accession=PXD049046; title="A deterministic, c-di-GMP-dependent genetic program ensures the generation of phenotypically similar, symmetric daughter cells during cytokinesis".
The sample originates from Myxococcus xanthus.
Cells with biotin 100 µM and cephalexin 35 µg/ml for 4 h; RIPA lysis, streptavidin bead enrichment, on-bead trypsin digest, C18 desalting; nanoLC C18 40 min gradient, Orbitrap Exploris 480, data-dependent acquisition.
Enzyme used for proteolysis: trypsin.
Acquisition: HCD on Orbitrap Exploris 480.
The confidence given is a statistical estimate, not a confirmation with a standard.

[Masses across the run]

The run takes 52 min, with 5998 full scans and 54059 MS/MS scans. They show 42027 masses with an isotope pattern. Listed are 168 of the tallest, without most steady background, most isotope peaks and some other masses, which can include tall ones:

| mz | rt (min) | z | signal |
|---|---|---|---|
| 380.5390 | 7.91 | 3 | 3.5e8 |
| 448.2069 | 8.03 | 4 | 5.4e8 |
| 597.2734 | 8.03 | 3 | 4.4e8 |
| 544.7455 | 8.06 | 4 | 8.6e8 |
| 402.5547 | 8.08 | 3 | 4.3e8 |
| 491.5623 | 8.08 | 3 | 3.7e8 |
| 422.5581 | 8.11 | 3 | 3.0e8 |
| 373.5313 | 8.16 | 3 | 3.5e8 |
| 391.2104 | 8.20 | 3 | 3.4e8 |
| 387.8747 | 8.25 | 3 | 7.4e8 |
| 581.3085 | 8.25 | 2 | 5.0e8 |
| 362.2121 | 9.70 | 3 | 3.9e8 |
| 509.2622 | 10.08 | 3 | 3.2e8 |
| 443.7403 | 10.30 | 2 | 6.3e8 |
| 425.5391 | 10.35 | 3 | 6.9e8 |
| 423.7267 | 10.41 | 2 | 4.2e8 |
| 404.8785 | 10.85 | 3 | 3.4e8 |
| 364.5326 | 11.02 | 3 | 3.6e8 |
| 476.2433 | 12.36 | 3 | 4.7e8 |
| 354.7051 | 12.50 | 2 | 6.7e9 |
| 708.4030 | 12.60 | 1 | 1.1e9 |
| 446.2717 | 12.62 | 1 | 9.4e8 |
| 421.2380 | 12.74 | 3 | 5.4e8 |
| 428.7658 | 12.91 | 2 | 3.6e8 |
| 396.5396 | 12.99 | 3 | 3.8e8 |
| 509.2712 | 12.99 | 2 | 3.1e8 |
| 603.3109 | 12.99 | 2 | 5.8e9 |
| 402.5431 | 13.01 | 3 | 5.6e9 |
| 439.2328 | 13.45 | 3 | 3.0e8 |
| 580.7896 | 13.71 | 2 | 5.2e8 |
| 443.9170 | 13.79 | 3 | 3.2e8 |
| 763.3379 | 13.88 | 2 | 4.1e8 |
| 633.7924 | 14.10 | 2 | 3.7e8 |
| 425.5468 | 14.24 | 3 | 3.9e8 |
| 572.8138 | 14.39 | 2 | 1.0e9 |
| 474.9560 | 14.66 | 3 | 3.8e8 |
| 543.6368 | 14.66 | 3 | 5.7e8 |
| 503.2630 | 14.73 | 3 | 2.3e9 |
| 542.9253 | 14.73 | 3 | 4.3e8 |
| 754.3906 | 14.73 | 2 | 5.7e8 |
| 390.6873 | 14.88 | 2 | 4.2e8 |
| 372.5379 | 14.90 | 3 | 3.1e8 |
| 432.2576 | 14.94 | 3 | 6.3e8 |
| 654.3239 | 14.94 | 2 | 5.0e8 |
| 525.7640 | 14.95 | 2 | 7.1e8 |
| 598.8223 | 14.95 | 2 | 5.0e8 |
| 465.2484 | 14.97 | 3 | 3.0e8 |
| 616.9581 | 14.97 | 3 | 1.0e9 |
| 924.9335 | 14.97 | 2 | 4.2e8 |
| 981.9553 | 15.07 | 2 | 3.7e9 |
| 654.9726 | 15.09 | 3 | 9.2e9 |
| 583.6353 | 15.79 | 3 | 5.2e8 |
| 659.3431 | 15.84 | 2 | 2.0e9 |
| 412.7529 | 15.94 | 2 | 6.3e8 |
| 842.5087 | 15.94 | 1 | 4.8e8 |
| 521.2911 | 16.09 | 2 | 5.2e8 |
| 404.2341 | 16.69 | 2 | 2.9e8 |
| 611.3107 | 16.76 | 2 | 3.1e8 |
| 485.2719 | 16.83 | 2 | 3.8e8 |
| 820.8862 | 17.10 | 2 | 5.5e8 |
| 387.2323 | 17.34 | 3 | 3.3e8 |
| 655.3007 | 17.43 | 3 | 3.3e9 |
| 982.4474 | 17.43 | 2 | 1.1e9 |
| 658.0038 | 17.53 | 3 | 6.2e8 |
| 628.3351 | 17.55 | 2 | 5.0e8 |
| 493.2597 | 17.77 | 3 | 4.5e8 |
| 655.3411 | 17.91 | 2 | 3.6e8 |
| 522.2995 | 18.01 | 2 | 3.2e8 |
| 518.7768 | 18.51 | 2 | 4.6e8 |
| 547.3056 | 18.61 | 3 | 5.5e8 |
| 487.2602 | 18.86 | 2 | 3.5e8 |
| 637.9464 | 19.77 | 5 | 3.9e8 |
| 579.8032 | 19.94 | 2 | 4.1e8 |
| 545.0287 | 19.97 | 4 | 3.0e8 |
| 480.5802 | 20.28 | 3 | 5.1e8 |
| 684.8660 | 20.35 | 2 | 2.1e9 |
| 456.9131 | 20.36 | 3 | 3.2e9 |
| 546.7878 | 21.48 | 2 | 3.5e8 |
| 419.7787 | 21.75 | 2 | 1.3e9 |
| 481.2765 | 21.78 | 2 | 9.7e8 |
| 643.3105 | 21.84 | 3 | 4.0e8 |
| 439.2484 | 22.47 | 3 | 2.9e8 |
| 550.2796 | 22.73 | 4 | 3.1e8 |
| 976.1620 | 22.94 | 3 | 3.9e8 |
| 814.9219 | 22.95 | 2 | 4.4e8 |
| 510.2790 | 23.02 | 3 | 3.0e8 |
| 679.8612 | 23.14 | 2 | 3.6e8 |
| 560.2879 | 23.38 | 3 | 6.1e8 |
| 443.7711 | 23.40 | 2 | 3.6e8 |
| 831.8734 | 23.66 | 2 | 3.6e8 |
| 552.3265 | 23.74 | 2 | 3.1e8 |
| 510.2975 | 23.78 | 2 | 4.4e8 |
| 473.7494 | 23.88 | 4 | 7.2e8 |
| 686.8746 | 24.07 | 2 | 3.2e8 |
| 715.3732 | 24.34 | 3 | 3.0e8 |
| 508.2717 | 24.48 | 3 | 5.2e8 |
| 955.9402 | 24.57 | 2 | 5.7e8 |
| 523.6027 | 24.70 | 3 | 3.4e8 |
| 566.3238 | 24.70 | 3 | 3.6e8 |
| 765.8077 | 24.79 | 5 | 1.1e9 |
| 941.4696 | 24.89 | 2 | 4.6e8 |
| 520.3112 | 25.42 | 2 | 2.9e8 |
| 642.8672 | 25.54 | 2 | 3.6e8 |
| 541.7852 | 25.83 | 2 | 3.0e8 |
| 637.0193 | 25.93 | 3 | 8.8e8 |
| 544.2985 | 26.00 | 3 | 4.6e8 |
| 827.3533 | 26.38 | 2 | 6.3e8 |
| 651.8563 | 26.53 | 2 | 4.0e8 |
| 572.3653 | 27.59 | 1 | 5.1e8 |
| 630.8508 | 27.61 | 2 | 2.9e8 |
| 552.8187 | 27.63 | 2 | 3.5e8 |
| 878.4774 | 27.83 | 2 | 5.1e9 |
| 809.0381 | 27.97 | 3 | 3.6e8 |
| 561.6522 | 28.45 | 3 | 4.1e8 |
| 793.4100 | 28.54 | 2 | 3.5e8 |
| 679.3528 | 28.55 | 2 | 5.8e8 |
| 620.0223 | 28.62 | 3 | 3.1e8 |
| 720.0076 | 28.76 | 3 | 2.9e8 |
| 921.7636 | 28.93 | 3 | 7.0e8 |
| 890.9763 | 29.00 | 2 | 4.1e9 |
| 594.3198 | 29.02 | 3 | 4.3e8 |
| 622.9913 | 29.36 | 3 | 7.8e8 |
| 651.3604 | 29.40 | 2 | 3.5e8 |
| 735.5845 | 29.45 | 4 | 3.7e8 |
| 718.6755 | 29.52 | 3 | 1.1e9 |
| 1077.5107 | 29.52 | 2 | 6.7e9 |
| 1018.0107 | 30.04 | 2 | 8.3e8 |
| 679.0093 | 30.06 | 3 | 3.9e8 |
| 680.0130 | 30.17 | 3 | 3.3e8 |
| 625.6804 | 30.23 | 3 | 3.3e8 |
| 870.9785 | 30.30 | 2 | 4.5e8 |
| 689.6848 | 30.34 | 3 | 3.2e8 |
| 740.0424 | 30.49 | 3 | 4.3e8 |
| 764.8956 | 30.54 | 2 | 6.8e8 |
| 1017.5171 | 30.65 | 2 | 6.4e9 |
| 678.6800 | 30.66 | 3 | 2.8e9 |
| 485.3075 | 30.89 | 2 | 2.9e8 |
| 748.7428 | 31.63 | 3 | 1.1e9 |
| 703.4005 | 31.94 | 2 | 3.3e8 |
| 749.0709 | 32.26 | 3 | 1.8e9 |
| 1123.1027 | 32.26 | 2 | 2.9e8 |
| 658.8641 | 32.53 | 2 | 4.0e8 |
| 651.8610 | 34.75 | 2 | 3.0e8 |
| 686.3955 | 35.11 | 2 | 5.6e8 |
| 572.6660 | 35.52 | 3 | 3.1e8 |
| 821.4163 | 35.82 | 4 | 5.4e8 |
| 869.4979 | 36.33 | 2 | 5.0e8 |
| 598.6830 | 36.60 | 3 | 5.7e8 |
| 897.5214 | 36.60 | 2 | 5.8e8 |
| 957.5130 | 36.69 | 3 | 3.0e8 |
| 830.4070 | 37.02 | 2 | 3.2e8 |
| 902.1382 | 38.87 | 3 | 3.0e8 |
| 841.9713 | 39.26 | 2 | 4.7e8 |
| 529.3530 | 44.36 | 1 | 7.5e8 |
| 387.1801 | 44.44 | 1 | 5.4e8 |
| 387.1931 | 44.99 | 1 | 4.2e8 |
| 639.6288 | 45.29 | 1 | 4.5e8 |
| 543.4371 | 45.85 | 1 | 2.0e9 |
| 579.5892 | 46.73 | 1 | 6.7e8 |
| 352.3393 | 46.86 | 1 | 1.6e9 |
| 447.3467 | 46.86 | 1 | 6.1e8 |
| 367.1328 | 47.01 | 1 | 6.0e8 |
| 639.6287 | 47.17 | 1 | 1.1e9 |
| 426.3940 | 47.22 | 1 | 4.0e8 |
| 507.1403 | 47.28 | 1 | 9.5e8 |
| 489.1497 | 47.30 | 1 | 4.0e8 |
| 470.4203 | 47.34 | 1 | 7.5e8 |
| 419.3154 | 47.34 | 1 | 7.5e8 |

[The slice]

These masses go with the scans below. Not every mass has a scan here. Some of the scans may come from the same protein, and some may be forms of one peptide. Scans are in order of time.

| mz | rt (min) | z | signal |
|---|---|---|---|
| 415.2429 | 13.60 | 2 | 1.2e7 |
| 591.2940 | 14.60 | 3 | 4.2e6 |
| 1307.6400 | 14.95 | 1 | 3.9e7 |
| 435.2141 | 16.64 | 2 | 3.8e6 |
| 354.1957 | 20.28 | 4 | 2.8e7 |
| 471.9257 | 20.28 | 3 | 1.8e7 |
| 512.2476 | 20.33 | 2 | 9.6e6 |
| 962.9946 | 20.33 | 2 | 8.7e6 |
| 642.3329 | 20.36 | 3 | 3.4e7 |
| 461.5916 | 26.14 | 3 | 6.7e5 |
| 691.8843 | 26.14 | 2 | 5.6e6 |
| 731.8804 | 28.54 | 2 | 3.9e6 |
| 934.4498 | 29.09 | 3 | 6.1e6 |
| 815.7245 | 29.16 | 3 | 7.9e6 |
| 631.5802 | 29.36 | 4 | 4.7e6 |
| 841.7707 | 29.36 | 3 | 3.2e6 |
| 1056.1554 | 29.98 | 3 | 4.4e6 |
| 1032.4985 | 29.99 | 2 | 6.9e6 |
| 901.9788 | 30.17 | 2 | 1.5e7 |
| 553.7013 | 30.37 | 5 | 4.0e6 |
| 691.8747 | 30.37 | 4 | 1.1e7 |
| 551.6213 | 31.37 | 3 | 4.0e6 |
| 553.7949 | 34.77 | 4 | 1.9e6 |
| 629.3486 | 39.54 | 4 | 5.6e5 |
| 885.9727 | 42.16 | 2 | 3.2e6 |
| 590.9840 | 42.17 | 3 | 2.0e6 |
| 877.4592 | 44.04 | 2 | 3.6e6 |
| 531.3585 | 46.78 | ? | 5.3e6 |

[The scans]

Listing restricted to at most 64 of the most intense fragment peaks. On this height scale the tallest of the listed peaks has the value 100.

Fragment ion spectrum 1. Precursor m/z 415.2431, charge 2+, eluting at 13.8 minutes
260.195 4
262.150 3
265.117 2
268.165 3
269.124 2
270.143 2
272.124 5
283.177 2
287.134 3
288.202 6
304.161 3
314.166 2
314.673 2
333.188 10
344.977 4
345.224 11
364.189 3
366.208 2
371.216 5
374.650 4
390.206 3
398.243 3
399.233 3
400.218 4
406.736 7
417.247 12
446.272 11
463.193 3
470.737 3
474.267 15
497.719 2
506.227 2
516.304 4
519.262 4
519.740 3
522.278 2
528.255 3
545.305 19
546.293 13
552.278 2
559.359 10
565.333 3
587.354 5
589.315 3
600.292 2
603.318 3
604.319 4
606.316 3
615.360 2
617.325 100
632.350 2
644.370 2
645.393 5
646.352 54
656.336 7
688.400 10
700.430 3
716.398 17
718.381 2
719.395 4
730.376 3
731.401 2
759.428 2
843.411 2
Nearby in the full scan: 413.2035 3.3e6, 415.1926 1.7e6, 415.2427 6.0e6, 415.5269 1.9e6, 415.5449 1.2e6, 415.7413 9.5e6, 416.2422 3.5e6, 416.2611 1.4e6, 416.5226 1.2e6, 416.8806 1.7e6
Rank 1: LVAEIER [0.95]
Peak annotations: 617.325: y5, 716.398: y6, 546.293: y4, 417.247: y3, 406.736: parent-NH3²⁺, 400.218: y3-NH3, 287.134: y2-NH3, 304.161: y2, 399.233: y3-H2O, 600.292: y5-NH3
Likely co-fragmented peptide: ALTAEGIR (2+, m/z 415.74): 288.202: y2, 345.224: y3, 474.267: y4, 545.305: y5, 646.352: y6

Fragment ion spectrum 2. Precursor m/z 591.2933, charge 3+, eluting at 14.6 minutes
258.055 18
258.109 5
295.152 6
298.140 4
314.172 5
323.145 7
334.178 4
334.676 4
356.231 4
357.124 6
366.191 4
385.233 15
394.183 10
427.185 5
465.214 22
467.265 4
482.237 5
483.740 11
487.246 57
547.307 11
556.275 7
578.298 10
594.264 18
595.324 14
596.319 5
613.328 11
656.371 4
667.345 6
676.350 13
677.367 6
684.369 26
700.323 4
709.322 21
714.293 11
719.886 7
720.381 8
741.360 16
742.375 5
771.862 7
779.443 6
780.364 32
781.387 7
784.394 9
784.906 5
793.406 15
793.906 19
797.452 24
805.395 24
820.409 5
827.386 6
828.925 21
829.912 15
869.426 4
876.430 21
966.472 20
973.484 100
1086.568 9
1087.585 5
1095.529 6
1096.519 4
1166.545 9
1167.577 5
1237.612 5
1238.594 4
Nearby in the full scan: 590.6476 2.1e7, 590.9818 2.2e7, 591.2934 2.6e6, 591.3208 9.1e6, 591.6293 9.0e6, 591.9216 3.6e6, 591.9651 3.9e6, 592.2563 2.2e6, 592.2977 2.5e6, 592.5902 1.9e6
Rank 1: LVAGGHAAEPQYIC(+57.02)ASK [0.90]
Peak annotations: 780.364: y15²⁺, 465.214: y4, 966.472: y8, 741.360: y6, 829.912: y16²⁺, 483.740: y8²⁺, 578.298: y5, 1166.545: y10, 323.145: int(AGGH), 771.862: y15-NH3²⁺, 1095.529: y9, 677.367: b8, 1237.612: y11, 298.140: int(AEP), 869.426: y7
Likely co-fragmented peptide: LAEQNKIPAEESEAIK (3+, m/z 590.65): 314.172: b3, 547.307: y5, 556.275: b5, 676.350: y6, 684.369: b6, 797.452: b7, 805.395: y7, 876.430: y8, 973.484: y9, 1086.568: y10

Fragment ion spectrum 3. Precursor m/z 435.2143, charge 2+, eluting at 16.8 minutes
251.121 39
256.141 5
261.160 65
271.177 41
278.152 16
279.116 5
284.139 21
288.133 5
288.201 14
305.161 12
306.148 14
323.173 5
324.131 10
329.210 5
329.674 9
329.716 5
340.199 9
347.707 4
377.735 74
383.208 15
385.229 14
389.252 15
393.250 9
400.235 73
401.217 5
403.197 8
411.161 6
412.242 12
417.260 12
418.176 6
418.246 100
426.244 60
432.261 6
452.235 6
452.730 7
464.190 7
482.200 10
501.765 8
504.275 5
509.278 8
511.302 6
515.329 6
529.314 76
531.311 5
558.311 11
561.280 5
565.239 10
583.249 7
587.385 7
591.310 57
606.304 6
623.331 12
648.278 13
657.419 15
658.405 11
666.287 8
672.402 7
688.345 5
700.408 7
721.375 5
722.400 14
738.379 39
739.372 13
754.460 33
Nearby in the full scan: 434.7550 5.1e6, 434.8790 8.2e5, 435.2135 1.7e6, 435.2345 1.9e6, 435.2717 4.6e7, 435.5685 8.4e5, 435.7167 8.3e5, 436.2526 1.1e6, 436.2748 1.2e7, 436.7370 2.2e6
Rank 1: MFSDTLR [0.99]
Peak annotations: 591.310: y5, 271.177: y2-NH3, 738.379: y6, 251.121: a2, 389.252: y3, 288.201: y2, 504.275: y4, 279.116: b2

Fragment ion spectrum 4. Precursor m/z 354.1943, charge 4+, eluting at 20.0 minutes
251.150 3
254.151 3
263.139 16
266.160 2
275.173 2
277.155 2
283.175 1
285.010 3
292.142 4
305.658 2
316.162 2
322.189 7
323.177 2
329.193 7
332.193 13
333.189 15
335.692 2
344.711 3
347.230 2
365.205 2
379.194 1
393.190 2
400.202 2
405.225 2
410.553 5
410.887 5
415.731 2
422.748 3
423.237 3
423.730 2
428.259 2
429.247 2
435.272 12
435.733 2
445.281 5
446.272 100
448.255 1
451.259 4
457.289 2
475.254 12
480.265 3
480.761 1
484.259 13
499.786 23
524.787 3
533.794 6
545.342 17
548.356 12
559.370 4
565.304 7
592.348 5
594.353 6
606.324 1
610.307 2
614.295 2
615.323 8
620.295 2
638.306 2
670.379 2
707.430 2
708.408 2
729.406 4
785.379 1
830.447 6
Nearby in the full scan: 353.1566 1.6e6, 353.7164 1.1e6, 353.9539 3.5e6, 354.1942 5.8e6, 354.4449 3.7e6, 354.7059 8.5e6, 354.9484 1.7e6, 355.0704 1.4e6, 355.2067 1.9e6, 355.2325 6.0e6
Rank 1: AIYVHTHFLGGAK [0.90]
Peak annotations: 484.259: y9²⁺, 332.193: y4, 475.254: y9-H2O²⁺, 615.323: y11²⁺, 533.794: y10²⁺, 830.447: y8, 445.281: y5, 592.348: y6, 410.887: y11³⁺ M+1, 410.553: y11³⁺, 729.406: y7, 524.787: y10-H2O²⁺, 275.173: y3, 429.247: b4-H2O, 323.177: y9³⁺, 415.731: y8²⁺, 365.205: y7²⁺, 606.324: y11-H2O²⁺, 448.255: y12³⁺
Likely co-fragmented peptide: IGIMPGHIHKPGR (4+, m/z 353.95): 329.193: y3, 457.289: y4, 594.353: y5, 707.430: y6

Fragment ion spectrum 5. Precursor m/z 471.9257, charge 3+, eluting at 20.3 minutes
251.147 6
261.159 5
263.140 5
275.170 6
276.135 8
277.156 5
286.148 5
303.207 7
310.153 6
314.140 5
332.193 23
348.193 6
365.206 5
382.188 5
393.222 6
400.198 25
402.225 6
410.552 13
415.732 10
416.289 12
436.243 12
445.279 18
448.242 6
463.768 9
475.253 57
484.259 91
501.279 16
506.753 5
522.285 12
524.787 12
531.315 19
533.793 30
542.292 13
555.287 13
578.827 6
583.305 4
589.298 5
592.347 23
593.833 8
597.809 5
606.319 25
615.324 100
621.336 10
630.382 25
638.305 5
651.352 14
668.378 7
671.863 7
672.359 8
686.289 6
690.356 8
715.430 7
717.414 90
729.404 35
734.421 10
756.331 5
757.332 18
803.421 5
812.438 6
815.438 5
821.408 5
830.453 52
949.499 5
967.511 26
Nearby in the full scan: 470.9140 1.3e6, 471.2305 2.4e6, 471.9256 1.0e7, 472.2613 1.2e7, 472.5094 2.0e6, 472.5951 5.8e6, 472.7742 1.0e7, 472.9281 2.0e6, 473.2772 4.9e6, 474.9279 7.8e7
Same neutral mass as scan 4, in a different charge state and at about the same time. Recurring here: that scan's y7, y7²⁺, y8, y8²⁺, y9²⁺, y10²⁺, y11²⁺ and y11³⁺.
Rank 1: AIYVHTHFLGGAK [0.99]
Peak annotations: 615.324: y11²⁺, 484.259: y9²⁺, 475.253: y9-H2O²⁺, 830.453: y8, 729.404: y7, 533.793: y10²⁺, 967.511: y9, 400.198: int(YVH), 606.319: y11-H2O²⁺, 332.193: y4, 592.347: y6, 445.279: y5, 410.552: y11³⁺, 524.787: y10-H2O²⁺, 415.732: y8²⁺, 672.359: y12²⁺ M+1, 671.863: y12²⁺, 348.193: b3, 812.438: y8-H2O, 275.170: y3, 277.156: int(IY), 949.499: y9-H2O, 365.206: y7²⁺, 261.159: int(FL), 263.140: int(YV)
Likely co-fragmented peptide: GGLSVDIGVK (2+, m/z 472.77): 416.289: y4, 531.315: y5, 630.382: y6, 717.414: y7

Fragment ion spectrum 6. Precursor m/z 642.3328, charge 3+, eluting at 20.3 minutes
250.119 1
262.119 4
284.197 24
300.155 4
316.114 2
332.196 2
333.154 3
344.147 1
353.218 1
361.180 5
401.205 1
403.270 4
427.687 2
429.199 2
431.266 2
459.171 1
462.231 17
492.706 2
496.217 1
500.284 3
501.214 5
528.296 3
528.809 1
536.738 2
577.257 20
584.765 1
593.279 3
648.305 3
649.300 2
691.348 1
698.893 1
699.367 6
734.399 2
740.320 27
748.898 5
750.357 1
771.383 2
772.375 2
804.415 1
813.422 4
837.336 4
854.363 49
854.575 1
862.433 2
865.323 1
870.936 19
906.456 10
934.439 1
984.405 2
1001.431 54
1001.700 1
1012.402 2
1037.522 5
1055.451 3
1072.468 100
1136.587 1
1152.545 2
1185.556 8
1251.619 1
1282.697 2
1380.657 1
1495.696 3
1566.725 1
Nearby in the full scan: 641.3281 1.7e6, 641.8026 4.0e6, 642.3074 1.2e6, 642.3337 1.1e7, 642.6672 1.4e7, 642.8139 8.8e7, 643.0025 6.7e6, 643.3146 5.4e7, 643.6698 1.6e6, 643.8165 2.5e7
Rank 1: LADEVDPETRPVLEDVK [0.90]
Peak annotations: 870.936: y15²⁺, 906.456: y16²⁺, 699.367: y12²⁺, 748.898: y13²⁺, 813.422: y14²⁺, 300.155: b3, 1282.697: y11, 429.199: b4, 804.415: y14-H2O²⁺, 528.809: y9²⁺, 401.205: a4
Likely co-fragmented peptide: VLAFNYDTGER (2+, m/z 642.81): 284.197: b3, 361.180: y3, 431.266: b4, 462.231: y4, 577.257: y5, 740.320: y6, 854.363: y7, 1001.431: y8, 1072.468: y9, 1185.556: y10

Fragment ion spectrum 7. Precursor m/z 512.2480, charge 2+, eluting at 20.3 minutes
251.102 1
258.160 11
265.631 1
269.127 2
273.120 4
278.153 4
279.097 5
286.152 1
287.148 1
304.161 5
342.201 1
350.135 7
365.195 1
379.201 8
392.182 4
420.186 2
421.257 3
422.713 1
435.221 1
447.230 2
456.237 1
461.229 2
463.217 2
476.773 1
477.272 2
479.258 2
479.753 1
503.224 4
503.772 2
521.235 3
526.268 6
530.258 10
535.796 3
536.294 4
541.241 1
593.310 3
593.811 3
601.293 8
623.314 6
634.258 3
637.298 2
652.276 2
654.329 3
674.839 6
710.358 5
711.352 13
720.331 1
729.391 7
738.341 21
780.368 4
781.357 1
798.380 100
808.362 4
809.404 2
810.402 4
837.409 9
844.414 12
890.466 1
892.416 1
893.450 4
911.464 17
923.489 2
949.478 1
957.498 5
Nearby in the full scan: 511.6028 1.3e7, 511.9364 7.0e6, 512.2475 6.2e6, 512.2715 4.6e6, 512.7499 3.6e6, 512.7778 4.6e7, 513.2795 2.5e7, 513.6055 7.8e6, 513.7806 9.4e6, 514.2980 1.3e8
Rank 1: WVDSDFVR [0.90]
Peak annotations: 738.341: y6, 258.160: a2, 837.409: y7, 623.314: y5, 421.257: y3, 720.331: y6-H2O, 286.152: b2
Likely co-fragmented peptide: LLSGQFTMK (2+, m/z 512.78): 278.153: y2, 379.201: y3, 526.268: y4, 654.329: y5, 711.352: y6, 798.380: y7, 911.464: y8

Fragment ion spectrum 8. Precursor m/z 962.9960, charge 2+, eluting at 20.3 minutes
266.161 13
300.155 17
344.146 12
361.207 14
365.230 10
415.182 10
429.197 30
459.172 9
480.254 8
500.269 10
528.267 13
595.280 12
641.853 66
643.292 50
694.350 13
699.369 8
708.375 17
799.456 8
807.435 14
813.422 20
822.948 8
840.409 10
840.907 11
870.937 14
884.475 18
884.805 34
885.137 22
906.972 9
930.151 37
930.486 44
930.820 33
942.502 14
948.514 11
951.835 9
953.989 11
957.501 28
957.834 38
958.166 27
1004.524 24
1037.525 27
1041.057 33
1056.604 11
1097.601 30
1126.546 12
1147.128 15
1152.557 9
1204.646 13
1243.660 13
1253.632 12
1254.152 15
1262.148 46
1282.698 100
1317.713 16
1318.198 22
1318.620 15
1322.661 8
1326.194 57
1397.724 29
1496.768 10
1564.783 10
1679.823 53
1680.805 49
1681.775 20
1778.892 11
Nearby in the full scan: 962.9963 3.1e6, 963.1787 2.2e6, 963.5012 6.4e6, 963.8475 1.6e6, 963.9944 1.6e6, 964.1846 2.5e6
The same neutral mass as scan 6, at another charge and at about the same time. Recurring here: that scan's b3, b4, y11, y12²⁺, y14²⁺ and y15²⁺.
Rank 1: LADEVDPETRPVLEDVK [0.99]
Peak annotations: 1282.698: y11, 641.853: y11²⁺, 1679.823: b15, 643.292: b6, 429.197: b4, 1397.724: y12, 813.422: y14²⁺, 300.155: b3, 361.207: y3, 870.937: y15²⁺, 528.267: b5, 344.146: int(DEV), 1126.546: b10, 840.907: b15²⁺ M+1, 1056.604: y9, 953.989: parent-H2O²⁺, 1778.892: b16, 1564.783: b14, 415.182: int(ADEV), 500.269: a5, 840.409: b15²⁺, 459.172: int(DEVD), 699.369: y12²⁺, 799.456: y7, 1322.661: b12

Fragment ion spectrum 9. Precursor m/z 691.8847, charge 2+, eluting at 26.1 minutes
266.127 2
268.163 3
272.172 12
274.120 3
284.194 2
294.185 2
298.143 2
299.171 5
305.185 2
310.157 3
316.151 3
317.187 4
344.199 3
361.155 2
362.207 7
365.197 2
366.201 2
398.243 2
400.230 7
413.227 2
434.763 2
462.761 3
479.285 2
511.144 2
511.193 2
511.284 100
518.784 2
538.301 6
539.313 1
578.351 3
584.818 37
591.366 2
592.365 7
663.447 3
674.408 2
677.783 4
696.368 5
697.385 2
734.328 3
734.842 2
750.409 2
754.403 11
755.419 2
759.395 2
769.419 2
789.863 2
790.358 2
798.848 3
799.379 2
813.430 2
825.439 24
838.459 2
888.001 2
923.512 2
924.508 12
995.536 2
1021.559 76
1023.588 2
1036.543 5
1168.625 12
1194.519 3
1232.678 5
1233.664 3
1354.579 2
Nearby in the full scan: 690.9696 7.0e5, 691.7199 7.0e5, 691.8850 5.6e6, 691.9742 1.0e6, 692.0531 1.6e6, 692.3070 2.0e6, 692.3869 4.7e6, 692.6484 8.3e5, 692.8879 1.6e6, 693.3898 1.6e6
Rank 1: TLFPVAK(+226.08)QPR [0.90]
Peak annotations: 511.284: y7²⁺, 1021.559: y7, 584.818: y8²⁺, 825.439: y5, 272.172: y2, 1168.625: y8, 924.508: y6, 754.403: y4, 400.230: y3, 362.207: b3, 462.761: y6²⁺, 344.199: b3-H2O, 268.163: int(PVA), 413.227: y5²⁺

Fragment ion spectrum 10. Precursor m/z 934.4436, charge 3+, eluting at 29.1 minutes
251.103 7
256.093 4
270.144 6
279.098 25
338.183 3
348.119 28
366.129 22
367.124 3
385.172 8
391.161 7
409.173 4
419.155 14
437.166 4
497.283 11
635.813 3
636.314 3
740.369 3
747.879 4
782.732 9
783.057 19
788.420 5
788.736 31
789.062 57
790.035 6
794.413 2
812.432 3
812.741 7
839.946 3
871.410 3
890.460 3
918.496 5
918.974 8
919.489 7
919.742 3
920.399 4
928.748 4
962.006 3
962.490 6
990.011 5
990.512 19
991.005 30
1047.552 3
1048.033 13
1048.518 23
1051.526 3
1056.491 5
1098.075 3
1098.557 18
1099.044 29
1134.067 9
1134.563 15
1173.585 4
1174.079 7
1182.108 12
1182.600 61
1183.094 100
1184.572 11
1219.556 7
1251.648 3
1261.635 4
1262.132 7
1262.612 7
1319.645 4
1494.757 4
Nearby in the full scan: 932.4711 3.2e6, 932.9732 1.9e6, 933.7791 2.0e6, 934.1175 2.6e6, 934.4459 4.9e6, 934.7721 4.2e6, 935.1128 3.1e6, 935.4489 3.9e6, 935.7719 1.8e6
Rank 1: none found
Seems to contain ions of: VIQTDNLEASQAVLVYGQMNEPPGAR (3+, m/z 934.13): 497.283: y5, 740.369: y7, 871.410: y8, 1056.491: y10, 1219.556: y11

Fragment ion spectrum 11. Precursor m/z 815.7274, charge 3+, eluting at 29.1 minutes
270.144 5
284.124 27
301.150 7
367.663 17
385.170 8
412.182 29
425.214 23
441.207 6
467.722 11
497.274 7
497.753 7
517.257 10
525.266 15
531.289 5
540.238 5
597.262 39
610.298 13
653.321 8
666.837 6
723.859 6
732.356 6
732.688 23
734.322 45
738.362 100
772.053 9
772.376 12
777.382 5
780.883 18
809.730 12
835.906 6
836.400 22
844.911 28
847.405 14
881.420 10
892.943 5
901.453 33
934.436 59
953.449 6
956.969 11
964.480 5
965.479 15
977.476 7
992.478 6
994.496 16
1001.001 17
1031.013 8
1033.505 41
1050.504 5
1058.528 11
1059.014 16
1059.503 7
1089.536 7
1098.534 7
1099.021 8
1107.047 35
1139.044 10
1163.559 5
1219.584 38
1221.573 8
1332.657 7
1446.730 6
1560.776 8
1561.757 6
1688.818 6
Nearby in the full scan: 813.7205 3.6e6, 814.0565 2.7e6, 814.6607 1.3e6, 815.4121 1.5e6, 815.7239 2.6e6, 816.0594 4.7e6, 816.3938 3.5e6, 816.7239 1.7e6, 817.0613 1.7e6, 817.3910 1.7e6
Rank 1: MTPDAQLQNNLWVSLHGDSYR [0.99]
Peak annotations: 738.362: y19³⁺, 934.436: y8, 734.322: y6, 1033.505: y9, 597.262: y5, 1219.584: y10, 1107.047: y19²⁺, 901.453: y15²⁺, 412.182: int(PDAQ), 844.911: y14²⁺, 284.124: int(PDA), 425.214: y3, 836.400: y14-NH3²⁺, 780.883: y13²⁺, 1001.001: y17²⁺, 367.663: y6²⁺, 965.479: y16²⁺, 525.266: int(PDAQL), 847.405: y7, 610.298: y10²⁺, 772.376: y13-NH3²⁺, 809.730: parent-H2O³⁺, 956.969: y16-NH3²⁺, 467.722: y8²⁺, 517.257: y9²⁺, 385.170: int(TPDA), 653.321: int(PDAQLQ), 1098.534: y19-NH3²⁺, 1332.657: y11, 992.478: y17-NH3²⁺, 666.837: y11²⁺, 1688.818: y14, 835.906: y14-H2O²⁺, 723.859: y12²⁺, 892.943: y15-NH3²⁺, 540.238: y4

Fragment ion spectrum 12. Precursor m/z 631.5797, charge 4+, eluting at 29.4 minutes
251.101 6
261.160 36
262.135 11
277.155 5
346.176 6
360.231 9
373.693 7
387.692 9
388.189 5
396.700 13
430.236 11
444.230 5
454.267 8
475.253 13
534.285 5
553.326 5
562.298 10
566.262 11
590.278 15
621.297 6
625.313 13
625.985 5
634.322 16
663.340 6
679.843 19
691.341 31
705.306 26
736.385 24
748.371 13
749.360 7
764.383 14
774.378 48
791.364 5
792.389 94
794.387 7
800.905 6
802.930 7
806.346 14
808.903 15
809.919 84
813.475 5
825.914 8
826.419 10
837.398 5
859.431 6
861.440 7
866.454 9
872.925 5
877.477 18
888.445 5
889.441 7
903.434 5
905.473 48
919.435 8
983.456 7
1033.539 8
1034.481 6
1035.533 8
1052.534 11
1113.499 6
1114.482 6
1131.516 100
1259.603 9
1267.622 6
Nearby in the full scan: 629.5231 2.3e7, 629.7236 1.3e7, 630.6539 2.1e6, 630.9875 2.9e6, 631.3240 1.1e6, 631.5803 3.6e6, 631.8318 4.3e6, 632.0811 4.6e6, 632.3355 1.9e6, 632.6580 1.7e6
Rank 1: LREYETIFLVKPDLTDDNVDK [0.99]
Peak annotations: 1131.516: y10, 792.389: b6, 809.919: y14²⁺, 774.378: b6-H2O, 905.473: b7, 261.160: int(IF), 691.341: b5, 705.306: y6, 736.385: y13²⁺, 679.843: y12²⁺, 877.477: a7, 590.278: y5, 806.346: y7, 475.253: y4, 396.700: b6²⁺, 1052.534: b8, 566.262: y10²⁺, 562.298: b4, 1259.603: y11, 866.454: y15²⁺, 360.231: int(FLV), 387.692: b6-H2O²⁺, 454.267: int(KPDL), 919.435: y8, 802.930: b13²⁺, 1114.482: y10-NH3, 621.297: y11-H2O²⁺, 346.176: b5²⁺, 1113.499: y10-H2O, 388.189: b6-NH3²⁺, 888.445: b7-NH3, 444.230: b7-H2O²⁺

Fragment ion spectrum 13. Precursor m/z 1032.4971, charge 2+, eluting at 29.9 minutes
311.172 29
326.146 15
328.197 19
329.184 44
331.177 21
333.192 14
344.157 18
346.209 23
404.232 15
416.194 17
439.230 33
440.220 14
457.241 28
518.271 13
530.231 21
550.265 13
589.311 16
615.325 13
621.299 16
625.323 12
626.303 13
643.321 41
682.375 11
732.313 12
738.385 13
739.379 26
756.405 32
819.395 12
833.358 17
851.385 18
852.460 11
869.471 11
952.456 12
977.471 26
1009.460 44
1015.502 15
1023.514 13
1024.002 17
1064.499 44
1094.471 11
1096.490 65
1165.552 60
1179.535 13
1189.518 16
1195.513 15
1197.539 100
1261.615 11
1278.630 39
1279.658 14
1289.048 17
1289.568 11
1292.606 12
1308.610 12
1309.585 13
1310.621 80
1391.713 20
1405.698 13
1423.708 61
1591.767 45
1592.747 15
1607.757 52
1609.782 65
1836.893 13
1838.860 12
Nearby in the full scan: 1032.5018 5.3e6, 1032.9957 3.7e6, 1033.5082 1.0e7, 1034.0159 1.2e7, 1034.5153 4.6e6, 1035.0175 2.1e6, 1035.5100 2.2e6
Rank 1: no confident match

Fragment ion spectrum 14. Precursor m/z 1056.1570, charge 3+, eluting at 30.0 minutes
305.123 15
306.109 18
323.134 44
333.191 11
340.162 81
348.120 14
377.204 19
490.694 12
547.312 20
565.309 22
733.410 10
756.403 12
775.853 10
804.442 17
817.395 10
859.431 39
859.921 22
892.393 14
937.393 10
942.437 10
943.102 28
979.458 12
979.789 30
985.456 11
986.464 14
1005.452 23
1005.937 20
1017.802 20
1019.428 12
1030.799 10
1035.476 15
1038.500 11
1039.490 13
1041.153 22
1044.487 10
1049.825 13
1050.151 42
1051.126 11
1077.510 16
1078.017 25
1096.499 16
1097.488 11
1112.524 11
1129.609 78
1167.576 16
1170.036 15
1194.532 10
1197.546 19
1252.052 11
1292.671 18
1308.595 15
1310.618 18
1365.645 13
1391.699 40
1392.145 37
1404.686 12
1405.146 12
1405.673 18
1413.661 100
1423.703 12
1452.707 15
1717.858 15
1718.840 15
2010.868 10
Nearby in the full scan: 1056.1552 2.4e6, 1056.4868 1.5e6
Rank 1: none found

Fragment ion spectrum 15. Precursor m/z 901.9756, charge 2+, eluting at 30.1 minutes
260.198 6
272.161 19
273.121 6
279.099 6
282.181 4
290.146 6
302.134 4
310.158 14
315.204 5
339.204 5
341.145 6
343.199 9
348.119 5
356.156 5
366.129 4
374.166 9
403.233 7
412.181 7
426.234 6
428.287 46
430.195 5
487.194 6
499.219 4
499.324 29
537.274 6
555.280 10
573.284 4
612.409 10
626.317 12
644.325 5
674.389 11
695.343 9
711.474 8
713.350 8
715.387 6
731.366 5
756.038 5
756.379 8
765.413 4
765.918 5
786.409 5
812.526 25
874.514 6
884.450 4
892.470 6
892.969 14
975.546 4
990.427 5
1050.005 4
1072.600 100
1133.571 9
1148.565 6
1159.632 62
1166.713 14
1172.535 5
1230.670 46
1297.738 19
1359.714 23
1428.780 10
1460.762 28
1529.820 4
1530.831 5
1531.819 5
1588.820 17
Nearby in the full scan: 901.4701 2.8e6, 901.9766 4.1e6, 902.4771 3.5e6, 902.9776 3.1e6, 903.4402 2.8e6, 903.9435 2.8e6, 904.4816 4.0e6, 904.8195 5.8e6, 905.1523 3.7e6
Rank 1: TIGATEASPTSLSALLDR [0.99]
Peak annotations: 1072.600: y10, 1159.632: y11, 1230.670: y12, 1460.762: y14, 1359.714: y13, 272.161: b3, 1588.820: y16, 892.969: parent-H2O²⁺, 626.317: b7-H2O, 674.389: y6, 555.280: b6-H2O, 343.199: b4, 713.350: b8-H2O, 403.233: y3, 426.234: b5-H2O, 874.514: y8, 273.121: y2-NH3, 290.146: y2, 731.366: b8, 1531.819: y15, 315.204: a4, 786.409: y16-NH3²⁺, 644.325: b7, 975.546: y9, 302.134: int(ATE), 573.284: b6

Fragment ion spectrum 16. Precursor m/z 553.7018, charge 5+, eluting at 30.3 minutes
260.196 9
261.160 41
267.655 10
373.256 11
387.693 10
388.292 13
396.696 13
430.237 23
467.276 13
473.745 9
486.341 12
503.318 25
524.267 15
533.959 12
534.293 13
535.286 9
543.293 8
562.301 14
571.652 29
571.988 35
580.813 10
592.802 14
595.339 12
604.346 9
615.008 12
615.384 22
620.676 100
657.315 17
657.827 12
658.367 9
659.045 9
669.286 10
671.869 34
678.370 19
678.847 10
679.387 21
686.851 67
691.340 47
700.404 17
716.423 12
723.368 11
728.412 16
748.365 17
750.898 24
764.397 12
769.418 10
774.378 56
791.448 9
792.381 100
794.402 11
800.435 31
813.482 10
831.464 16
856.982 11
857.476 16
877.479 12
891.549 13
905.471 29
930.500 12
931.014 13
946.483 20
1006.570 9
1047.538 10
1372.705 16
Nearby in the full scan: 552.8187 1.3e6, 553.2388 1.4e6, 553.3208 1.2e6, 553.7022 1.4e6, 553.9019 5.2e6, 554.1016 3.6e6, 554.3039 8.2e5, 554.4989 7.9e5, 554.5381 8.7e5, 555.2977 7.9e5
Against scan 12, the neutral mass is about 241.18 Da heavier. Recurring here: that scan's b4, b5, b6, b6²⁺ and b7. Shifted by that mass: that scan's y4 to 716.423 (y6 here), y5 to 831.464 (y7 here), y6 to 946.483 (y8 here), y7 to 1047.538 (y9 here), y10 to 1372.705 (y12 here).
Rank 1: LREYETIFLVKPDLTDDNVDKLK [0.99]
Peak annotations: 792.381: b6, 620.676: y16³⁺, 686.851: y12²⁺, 774.378: b6-H2O, 691.340: b5, 261.160: int(IF), 571.988: y15³⁺ M+1, 800.435: y14²⁺, 905.471: b7, 571.652: y15³⁺, 503.318: y4, 750.898: y13²⁺, 946.483: y8, 857.476: y15²⁺ M+1, 831.464: y7, 1372.705: y12, 524.267: y9²⁺, 562.301: b4, 396.696: b6²⁺, 534.293: y14³⁺ M+1, 388.292: y3, 764.397: a6, 716.423: y6, 930.500: y16²⁺, 533.959: y14³⁺, 877.479: a7, 856.982: y15²⁺, 1047.538: y9, 387.693: b6-H2O²⁺, 580.813: y10²⁺, 658.367: y17³⁺, 473.745: y8²⁺, 260.196: y2

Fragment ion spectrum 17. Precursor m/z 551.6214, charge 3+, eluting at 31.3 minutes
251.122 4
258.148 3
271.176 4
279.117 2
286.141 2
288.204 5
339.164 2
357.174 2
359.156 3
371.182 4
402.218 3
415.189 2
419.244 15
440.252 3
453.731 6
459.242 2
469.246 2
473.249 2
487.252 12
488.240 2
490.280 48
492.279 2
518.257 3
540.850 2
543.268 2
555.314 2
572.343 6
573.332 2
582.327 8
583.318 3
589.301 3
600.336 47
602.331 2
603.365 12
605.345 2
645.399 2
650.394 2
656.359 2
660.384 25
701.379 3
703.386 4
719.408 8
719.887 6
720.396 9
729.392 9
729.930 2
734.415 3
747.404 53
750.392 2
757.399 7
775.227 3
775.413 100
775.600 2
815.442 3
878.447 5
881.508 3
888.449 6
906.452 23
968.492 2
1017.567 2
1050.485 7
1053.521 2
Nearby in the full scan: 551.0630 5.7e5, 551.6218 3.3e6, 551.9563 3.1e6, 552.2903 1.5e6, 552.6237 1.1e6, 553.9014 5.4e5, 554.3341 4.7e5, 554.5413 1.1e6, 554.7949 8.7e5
Rank 1: KTEGALFMN(+0.98)GLAMLR [0.99]
Peak annotations: 775.413: y7, 747.404: b7, 490.280: y4, 600.336: b6, 660.384: y6, 906.452: y8, 419.244: y3, 603.365: y5, 487.252: b5, 729.392: b7-H2O, 719.408: a7, 582.327: b6-H2O, 1050.485: b10, 453.731: y8²⁺, 572.343: a6, 288.204: y2, 878.447: b8, 251.122: int(FM-CO), 271.176: y2-NH3, 402.218: y3-NH3, 359.156: int(TEGA), 1053.521: y9, 286.141: int(N(+0.98)GL), 279.117: int(FM)

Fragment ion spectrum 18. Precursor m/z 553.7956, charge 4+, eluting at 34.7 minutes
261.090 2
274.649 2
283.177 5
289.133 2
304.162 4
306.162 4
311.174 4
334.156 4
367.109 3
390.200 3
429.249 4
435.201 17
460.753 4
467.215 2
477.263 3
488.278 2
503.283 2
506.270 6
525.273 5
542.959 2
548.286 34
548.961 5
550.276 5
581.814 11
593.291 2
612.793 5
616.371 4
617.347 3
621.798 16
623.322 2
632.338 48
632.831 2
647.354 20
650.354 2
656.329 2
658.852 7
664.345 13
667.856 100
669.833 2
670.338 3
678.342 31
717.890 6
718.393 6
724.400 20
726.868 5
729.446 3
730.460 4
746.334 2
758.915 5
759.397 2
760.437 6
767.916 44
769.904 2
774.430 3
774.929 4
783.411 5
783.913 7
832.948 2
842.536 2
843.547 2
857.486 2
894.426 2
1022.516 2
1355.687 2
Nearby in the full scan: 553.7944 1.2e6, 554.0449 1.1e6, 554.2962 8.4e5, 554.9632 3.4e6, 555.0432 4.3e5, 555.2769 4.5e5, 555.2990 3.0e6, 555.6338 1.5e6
Rank 1: WFKPSDLHSSGIPLVLMER [0.99]
Peak annotations: 548.286: y4, 678.342: b12²⁺, 647.354: y5, 435.201: y3, 621.798: b11²⁺, 783.913: y14²⁺, 718.393: y13-NH3²⁺ M+1, 717.890: y13-NH3²⁺, 760.437: y6, 783.411: b14²⁺, 612.793: b11-H2O²⁺, 726.868: b13²⁺, 306.162: a2, 304.162: y2, 334.156: b2, 429.249: y7²⁺, 670.338: b12-NH3²⁺ M+1, 832.948: b15²⁺, 857.486: y7, 274.649: y4²⁺, 669.833: b12-NH3²⁺, 593.291: b10²⁺, 1355.687: b12
Likely co-fragmented peptide: MEAALNDALILINEK (3+, m/z 553.30): 261.090: b2, 390.200: y3, 503.283: y4, 616.371: y5, 729.446: y6, 842.536: y7

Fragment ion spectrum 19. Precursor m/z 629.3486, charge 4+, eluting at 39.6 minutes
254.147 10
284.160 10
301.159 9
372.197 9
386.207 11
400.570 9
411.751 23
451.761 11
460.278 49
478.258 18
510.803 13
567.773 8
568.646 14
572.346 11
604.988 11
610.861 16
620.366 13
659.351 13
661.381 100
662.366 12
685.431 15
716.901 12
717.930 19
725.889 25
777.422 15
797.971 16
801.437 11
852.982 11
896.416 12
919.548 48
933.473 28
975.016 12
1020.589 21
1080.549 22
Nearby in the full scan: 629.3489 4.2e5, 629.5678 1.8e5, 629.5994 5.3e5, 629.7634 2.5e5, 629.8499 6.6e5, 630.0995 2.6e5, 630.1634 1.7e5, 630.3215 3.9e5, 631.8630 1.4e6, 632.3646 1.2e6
Rank 1: LAFSEKDAAFLTSLTPHLLNAVR [0.90]
Peak annotations: 661.381: y12²⁺, 460.278: y8²⁺, 919.548: y8, 933.473: b9, 411.751: y7²⁺, 1080.549: b10, 1020.589: y9, 717.930: y13²⁺, 610.861: y11²⁺, 777.422: y21³⁺, 685.431: y6, 659.351: b6-NH3, 510.803: y9²⁺, 386.207: int(KDAA), 451.761: y8-NH3²⁺, 572.346: y5

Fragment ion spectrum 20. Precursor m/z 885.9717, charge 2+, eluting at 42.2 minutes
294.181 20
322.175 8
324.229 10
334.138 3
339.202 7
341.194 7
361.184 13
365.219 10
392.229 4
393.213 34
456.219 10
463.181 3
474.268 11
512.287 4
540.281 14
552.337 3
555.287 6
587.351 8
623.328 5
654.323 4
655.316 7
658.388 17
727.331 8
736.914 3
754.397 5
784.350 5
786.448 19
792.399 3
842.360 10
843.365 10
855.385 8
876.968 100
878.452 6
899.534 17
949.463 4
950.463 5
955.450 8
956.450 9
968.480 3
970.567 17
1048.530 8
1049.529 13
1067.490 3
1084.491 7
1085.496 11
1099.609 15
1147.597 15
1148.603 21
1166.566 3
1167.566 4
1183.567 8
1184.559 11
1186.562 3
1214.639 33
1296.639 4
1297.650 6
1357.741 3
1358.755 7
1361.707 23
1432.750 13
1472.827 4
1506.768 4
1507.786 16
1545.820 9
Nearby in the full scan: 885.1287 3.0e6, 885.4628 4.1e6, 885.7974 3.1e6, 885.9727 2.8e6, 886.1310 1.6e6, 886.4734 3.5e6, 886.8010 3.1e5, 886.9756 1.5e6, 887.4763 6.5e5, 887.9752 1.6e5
Rank 1: QPLAFDEALQAIIDAR [0.99]
Peak annotations: 876.968: parent-H2O²⁺, 393.213: b4-NH3, 1214.639: y11, 1361.707: y12, 786.448: y7, 970.567: y9, 899.534: y8, 658.388: y6, 1507.786: b14-H2O, 1099.609: y10, 540.281: b5-NH3, 1432.750: y13, 361.184: y3, 474.268: y4, 1545.820: y14, 322.175: b3-NH3, 587.351: y5, 855.385: b8-NH3, 339.202: b3, 784.350: b7-NH3, 1167.566: b11-NH3, 654.323: b6-H2O, 392.229: b4-H2O, 463.181: int(AFDE), 334.138: int(AFD), 968.480: b9-NH3

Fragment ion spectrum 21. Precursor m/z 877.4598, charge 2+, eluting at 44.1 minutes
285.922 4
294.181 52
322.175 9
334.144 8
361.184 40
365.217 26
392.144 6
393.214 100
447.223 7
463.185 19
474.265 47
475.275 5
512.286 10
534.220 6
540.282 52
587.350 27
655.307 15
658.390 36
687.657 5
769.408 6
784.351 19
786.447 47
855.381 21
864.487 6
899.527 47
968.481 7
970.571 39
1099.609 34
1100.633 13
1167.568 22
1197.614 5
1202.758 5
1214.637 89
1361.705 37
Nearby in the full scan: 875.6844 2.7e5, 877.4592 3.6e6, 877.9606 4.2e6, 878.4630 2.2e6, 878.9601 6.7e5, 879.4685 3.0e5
Compared with scan 20, the neutral mass is about 17.02 Da lighter. The peaks in common include scan 20's y5, y6, y7, y8, y9, y10, y11 and y12. Shifted by that mass: that scan's b3 to 322.175.
Rank 1: (-17.03)-QPLAFDEALQAIIDAR [0.99]
Peak annotations: 393.214: b4, 1214.637: y11, 540.282: b5, 294.181: a3, 474.265: y4, 786.447: y7, 899.527: y8, 361.184: y3, 970.571: y9, 1361.705: y12, 658.390: y6, 1099.609: y10, 587.350: y5, 365.217: a4, 1167.568: b11, 855.381: b8, 463.185: int(AFDE), 784.351: b7, 655.307: b6, 512.286: a5, 322.175: b3, 447.223: int(LAFD), 968.481: b9, 392.144: int(FDE), 1197.614: y11-NH3

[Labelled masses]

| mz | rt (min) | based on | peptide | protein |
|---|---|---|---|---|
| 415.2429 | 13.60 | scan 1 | LVAEIER | rpsF |
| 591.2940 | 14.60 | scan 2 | LVAGGHAAEPQYIC(+57.02)ASK | Uncharacterized protein (Q1CWH4) |
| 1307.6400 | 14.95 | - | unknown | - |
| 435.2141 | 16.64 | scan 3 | MFSDTLR | Uncharacterized protein (Q1CWH4) |
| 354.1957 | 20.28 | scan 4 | AIYVHTHFLGGAK | rpsF |
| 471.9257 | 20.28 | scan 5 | AIYVHTHFLGGAK | rpsF |
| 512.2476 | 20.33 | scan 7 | WVDSDFVR | Transcriptional regulator, LuxR family (Q1DA72) |
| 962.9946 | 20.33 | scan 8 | LADEVDPETRPVLEDVK | rpsF |
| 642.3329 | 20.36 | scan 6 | LADEVDPETRPVLEDVK | rpsF |
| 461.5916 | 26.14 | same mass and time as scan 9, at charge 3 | TLFPVAK(+226.08)QPR | rpsF |
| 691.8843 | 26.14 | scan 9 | TLFPVAK(+226.08)QPR | rpsF |
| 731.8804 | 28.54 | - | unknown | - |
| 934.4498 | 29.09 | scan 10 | unknown | - |
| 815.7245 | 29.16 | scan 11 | MTPDAQLQNNLWVSLHGDSYR | Transcriptional regulator, LuxR family (Q1DA72) |
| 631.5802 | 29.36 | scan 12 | LREYETIFLVKPDLTDDNVDK | rpsF |
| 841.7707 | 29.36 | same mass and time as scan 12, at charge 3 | LREYETIFLVKPDLTDDNVDK | rpsF |
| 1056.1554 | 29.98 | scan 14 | unknown | - |
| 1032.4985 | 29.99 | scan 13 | unknown | - |
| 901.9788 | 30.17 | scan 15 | TIGATEASPTSLSALLDR | Uncharacterized protein (Q1CWH4) |
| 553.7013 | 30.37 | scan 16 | LREYETIFLVKPDLTDDNVDKLK | rpsF |
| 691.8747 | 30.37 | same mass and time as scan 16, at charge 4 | LREYETIFLVKPDLTDDNVDKLK | rpsF |
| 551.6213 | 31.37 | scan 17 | KTEGALFMN(+0.98)GLAMLR | Uncharacterized protein (Q1CWH4) |
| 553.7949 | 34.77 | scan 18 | WFKPSDLHSSGIPLVLMER | Transcriptional regulator, LuxR family (Q1DA72) |
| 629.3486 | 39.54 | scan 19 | LAFSEKDAAFLTSLTPHLLNAVR | Transcriptional regulator, LuxR family (Q1DA72) |
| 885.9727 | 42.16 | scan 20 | QPLAFDEALQAIIDAR | Uncharacterized protein (Q1CWH4) |
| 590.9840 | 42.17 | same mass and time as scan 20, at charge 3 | QPLAFDEALQAIIDAR | Uncharacterized protein (Q1CWH4) |
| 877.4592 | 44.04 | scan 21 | (-17.03)-QPLAFDEALQAIIDAR | Uncharacterized protein (Q1CWH4) |
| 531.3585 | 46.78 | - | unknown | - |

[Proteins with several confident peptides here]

- Scans 1, 4, 5, 6, 8, 9, 12 and 16: 6 peptides of Small ribosomal subunit protein bS6 (rpsF, Q1D291). These scans cover residues 10-32, 57-86 and 102-118 of its 158 residues.
- Scans 2, 3, 15, 17, 20 and 21: 5 peptides of Uncharacterized protein (MXAN_7136, Q1CWH4). These scans cover residues 1-7, 78-94, 144-161, 184-199 and 218-232 of its 275 residues.
- Scans 7, 11, 18 and 19: 4 peptides of Transcriptional regulator, LuxR family (MXAN_2230, Q1DA72). These scans cover residues 86-93, 157-179, 228-246 and 253-273 of its 371 residues.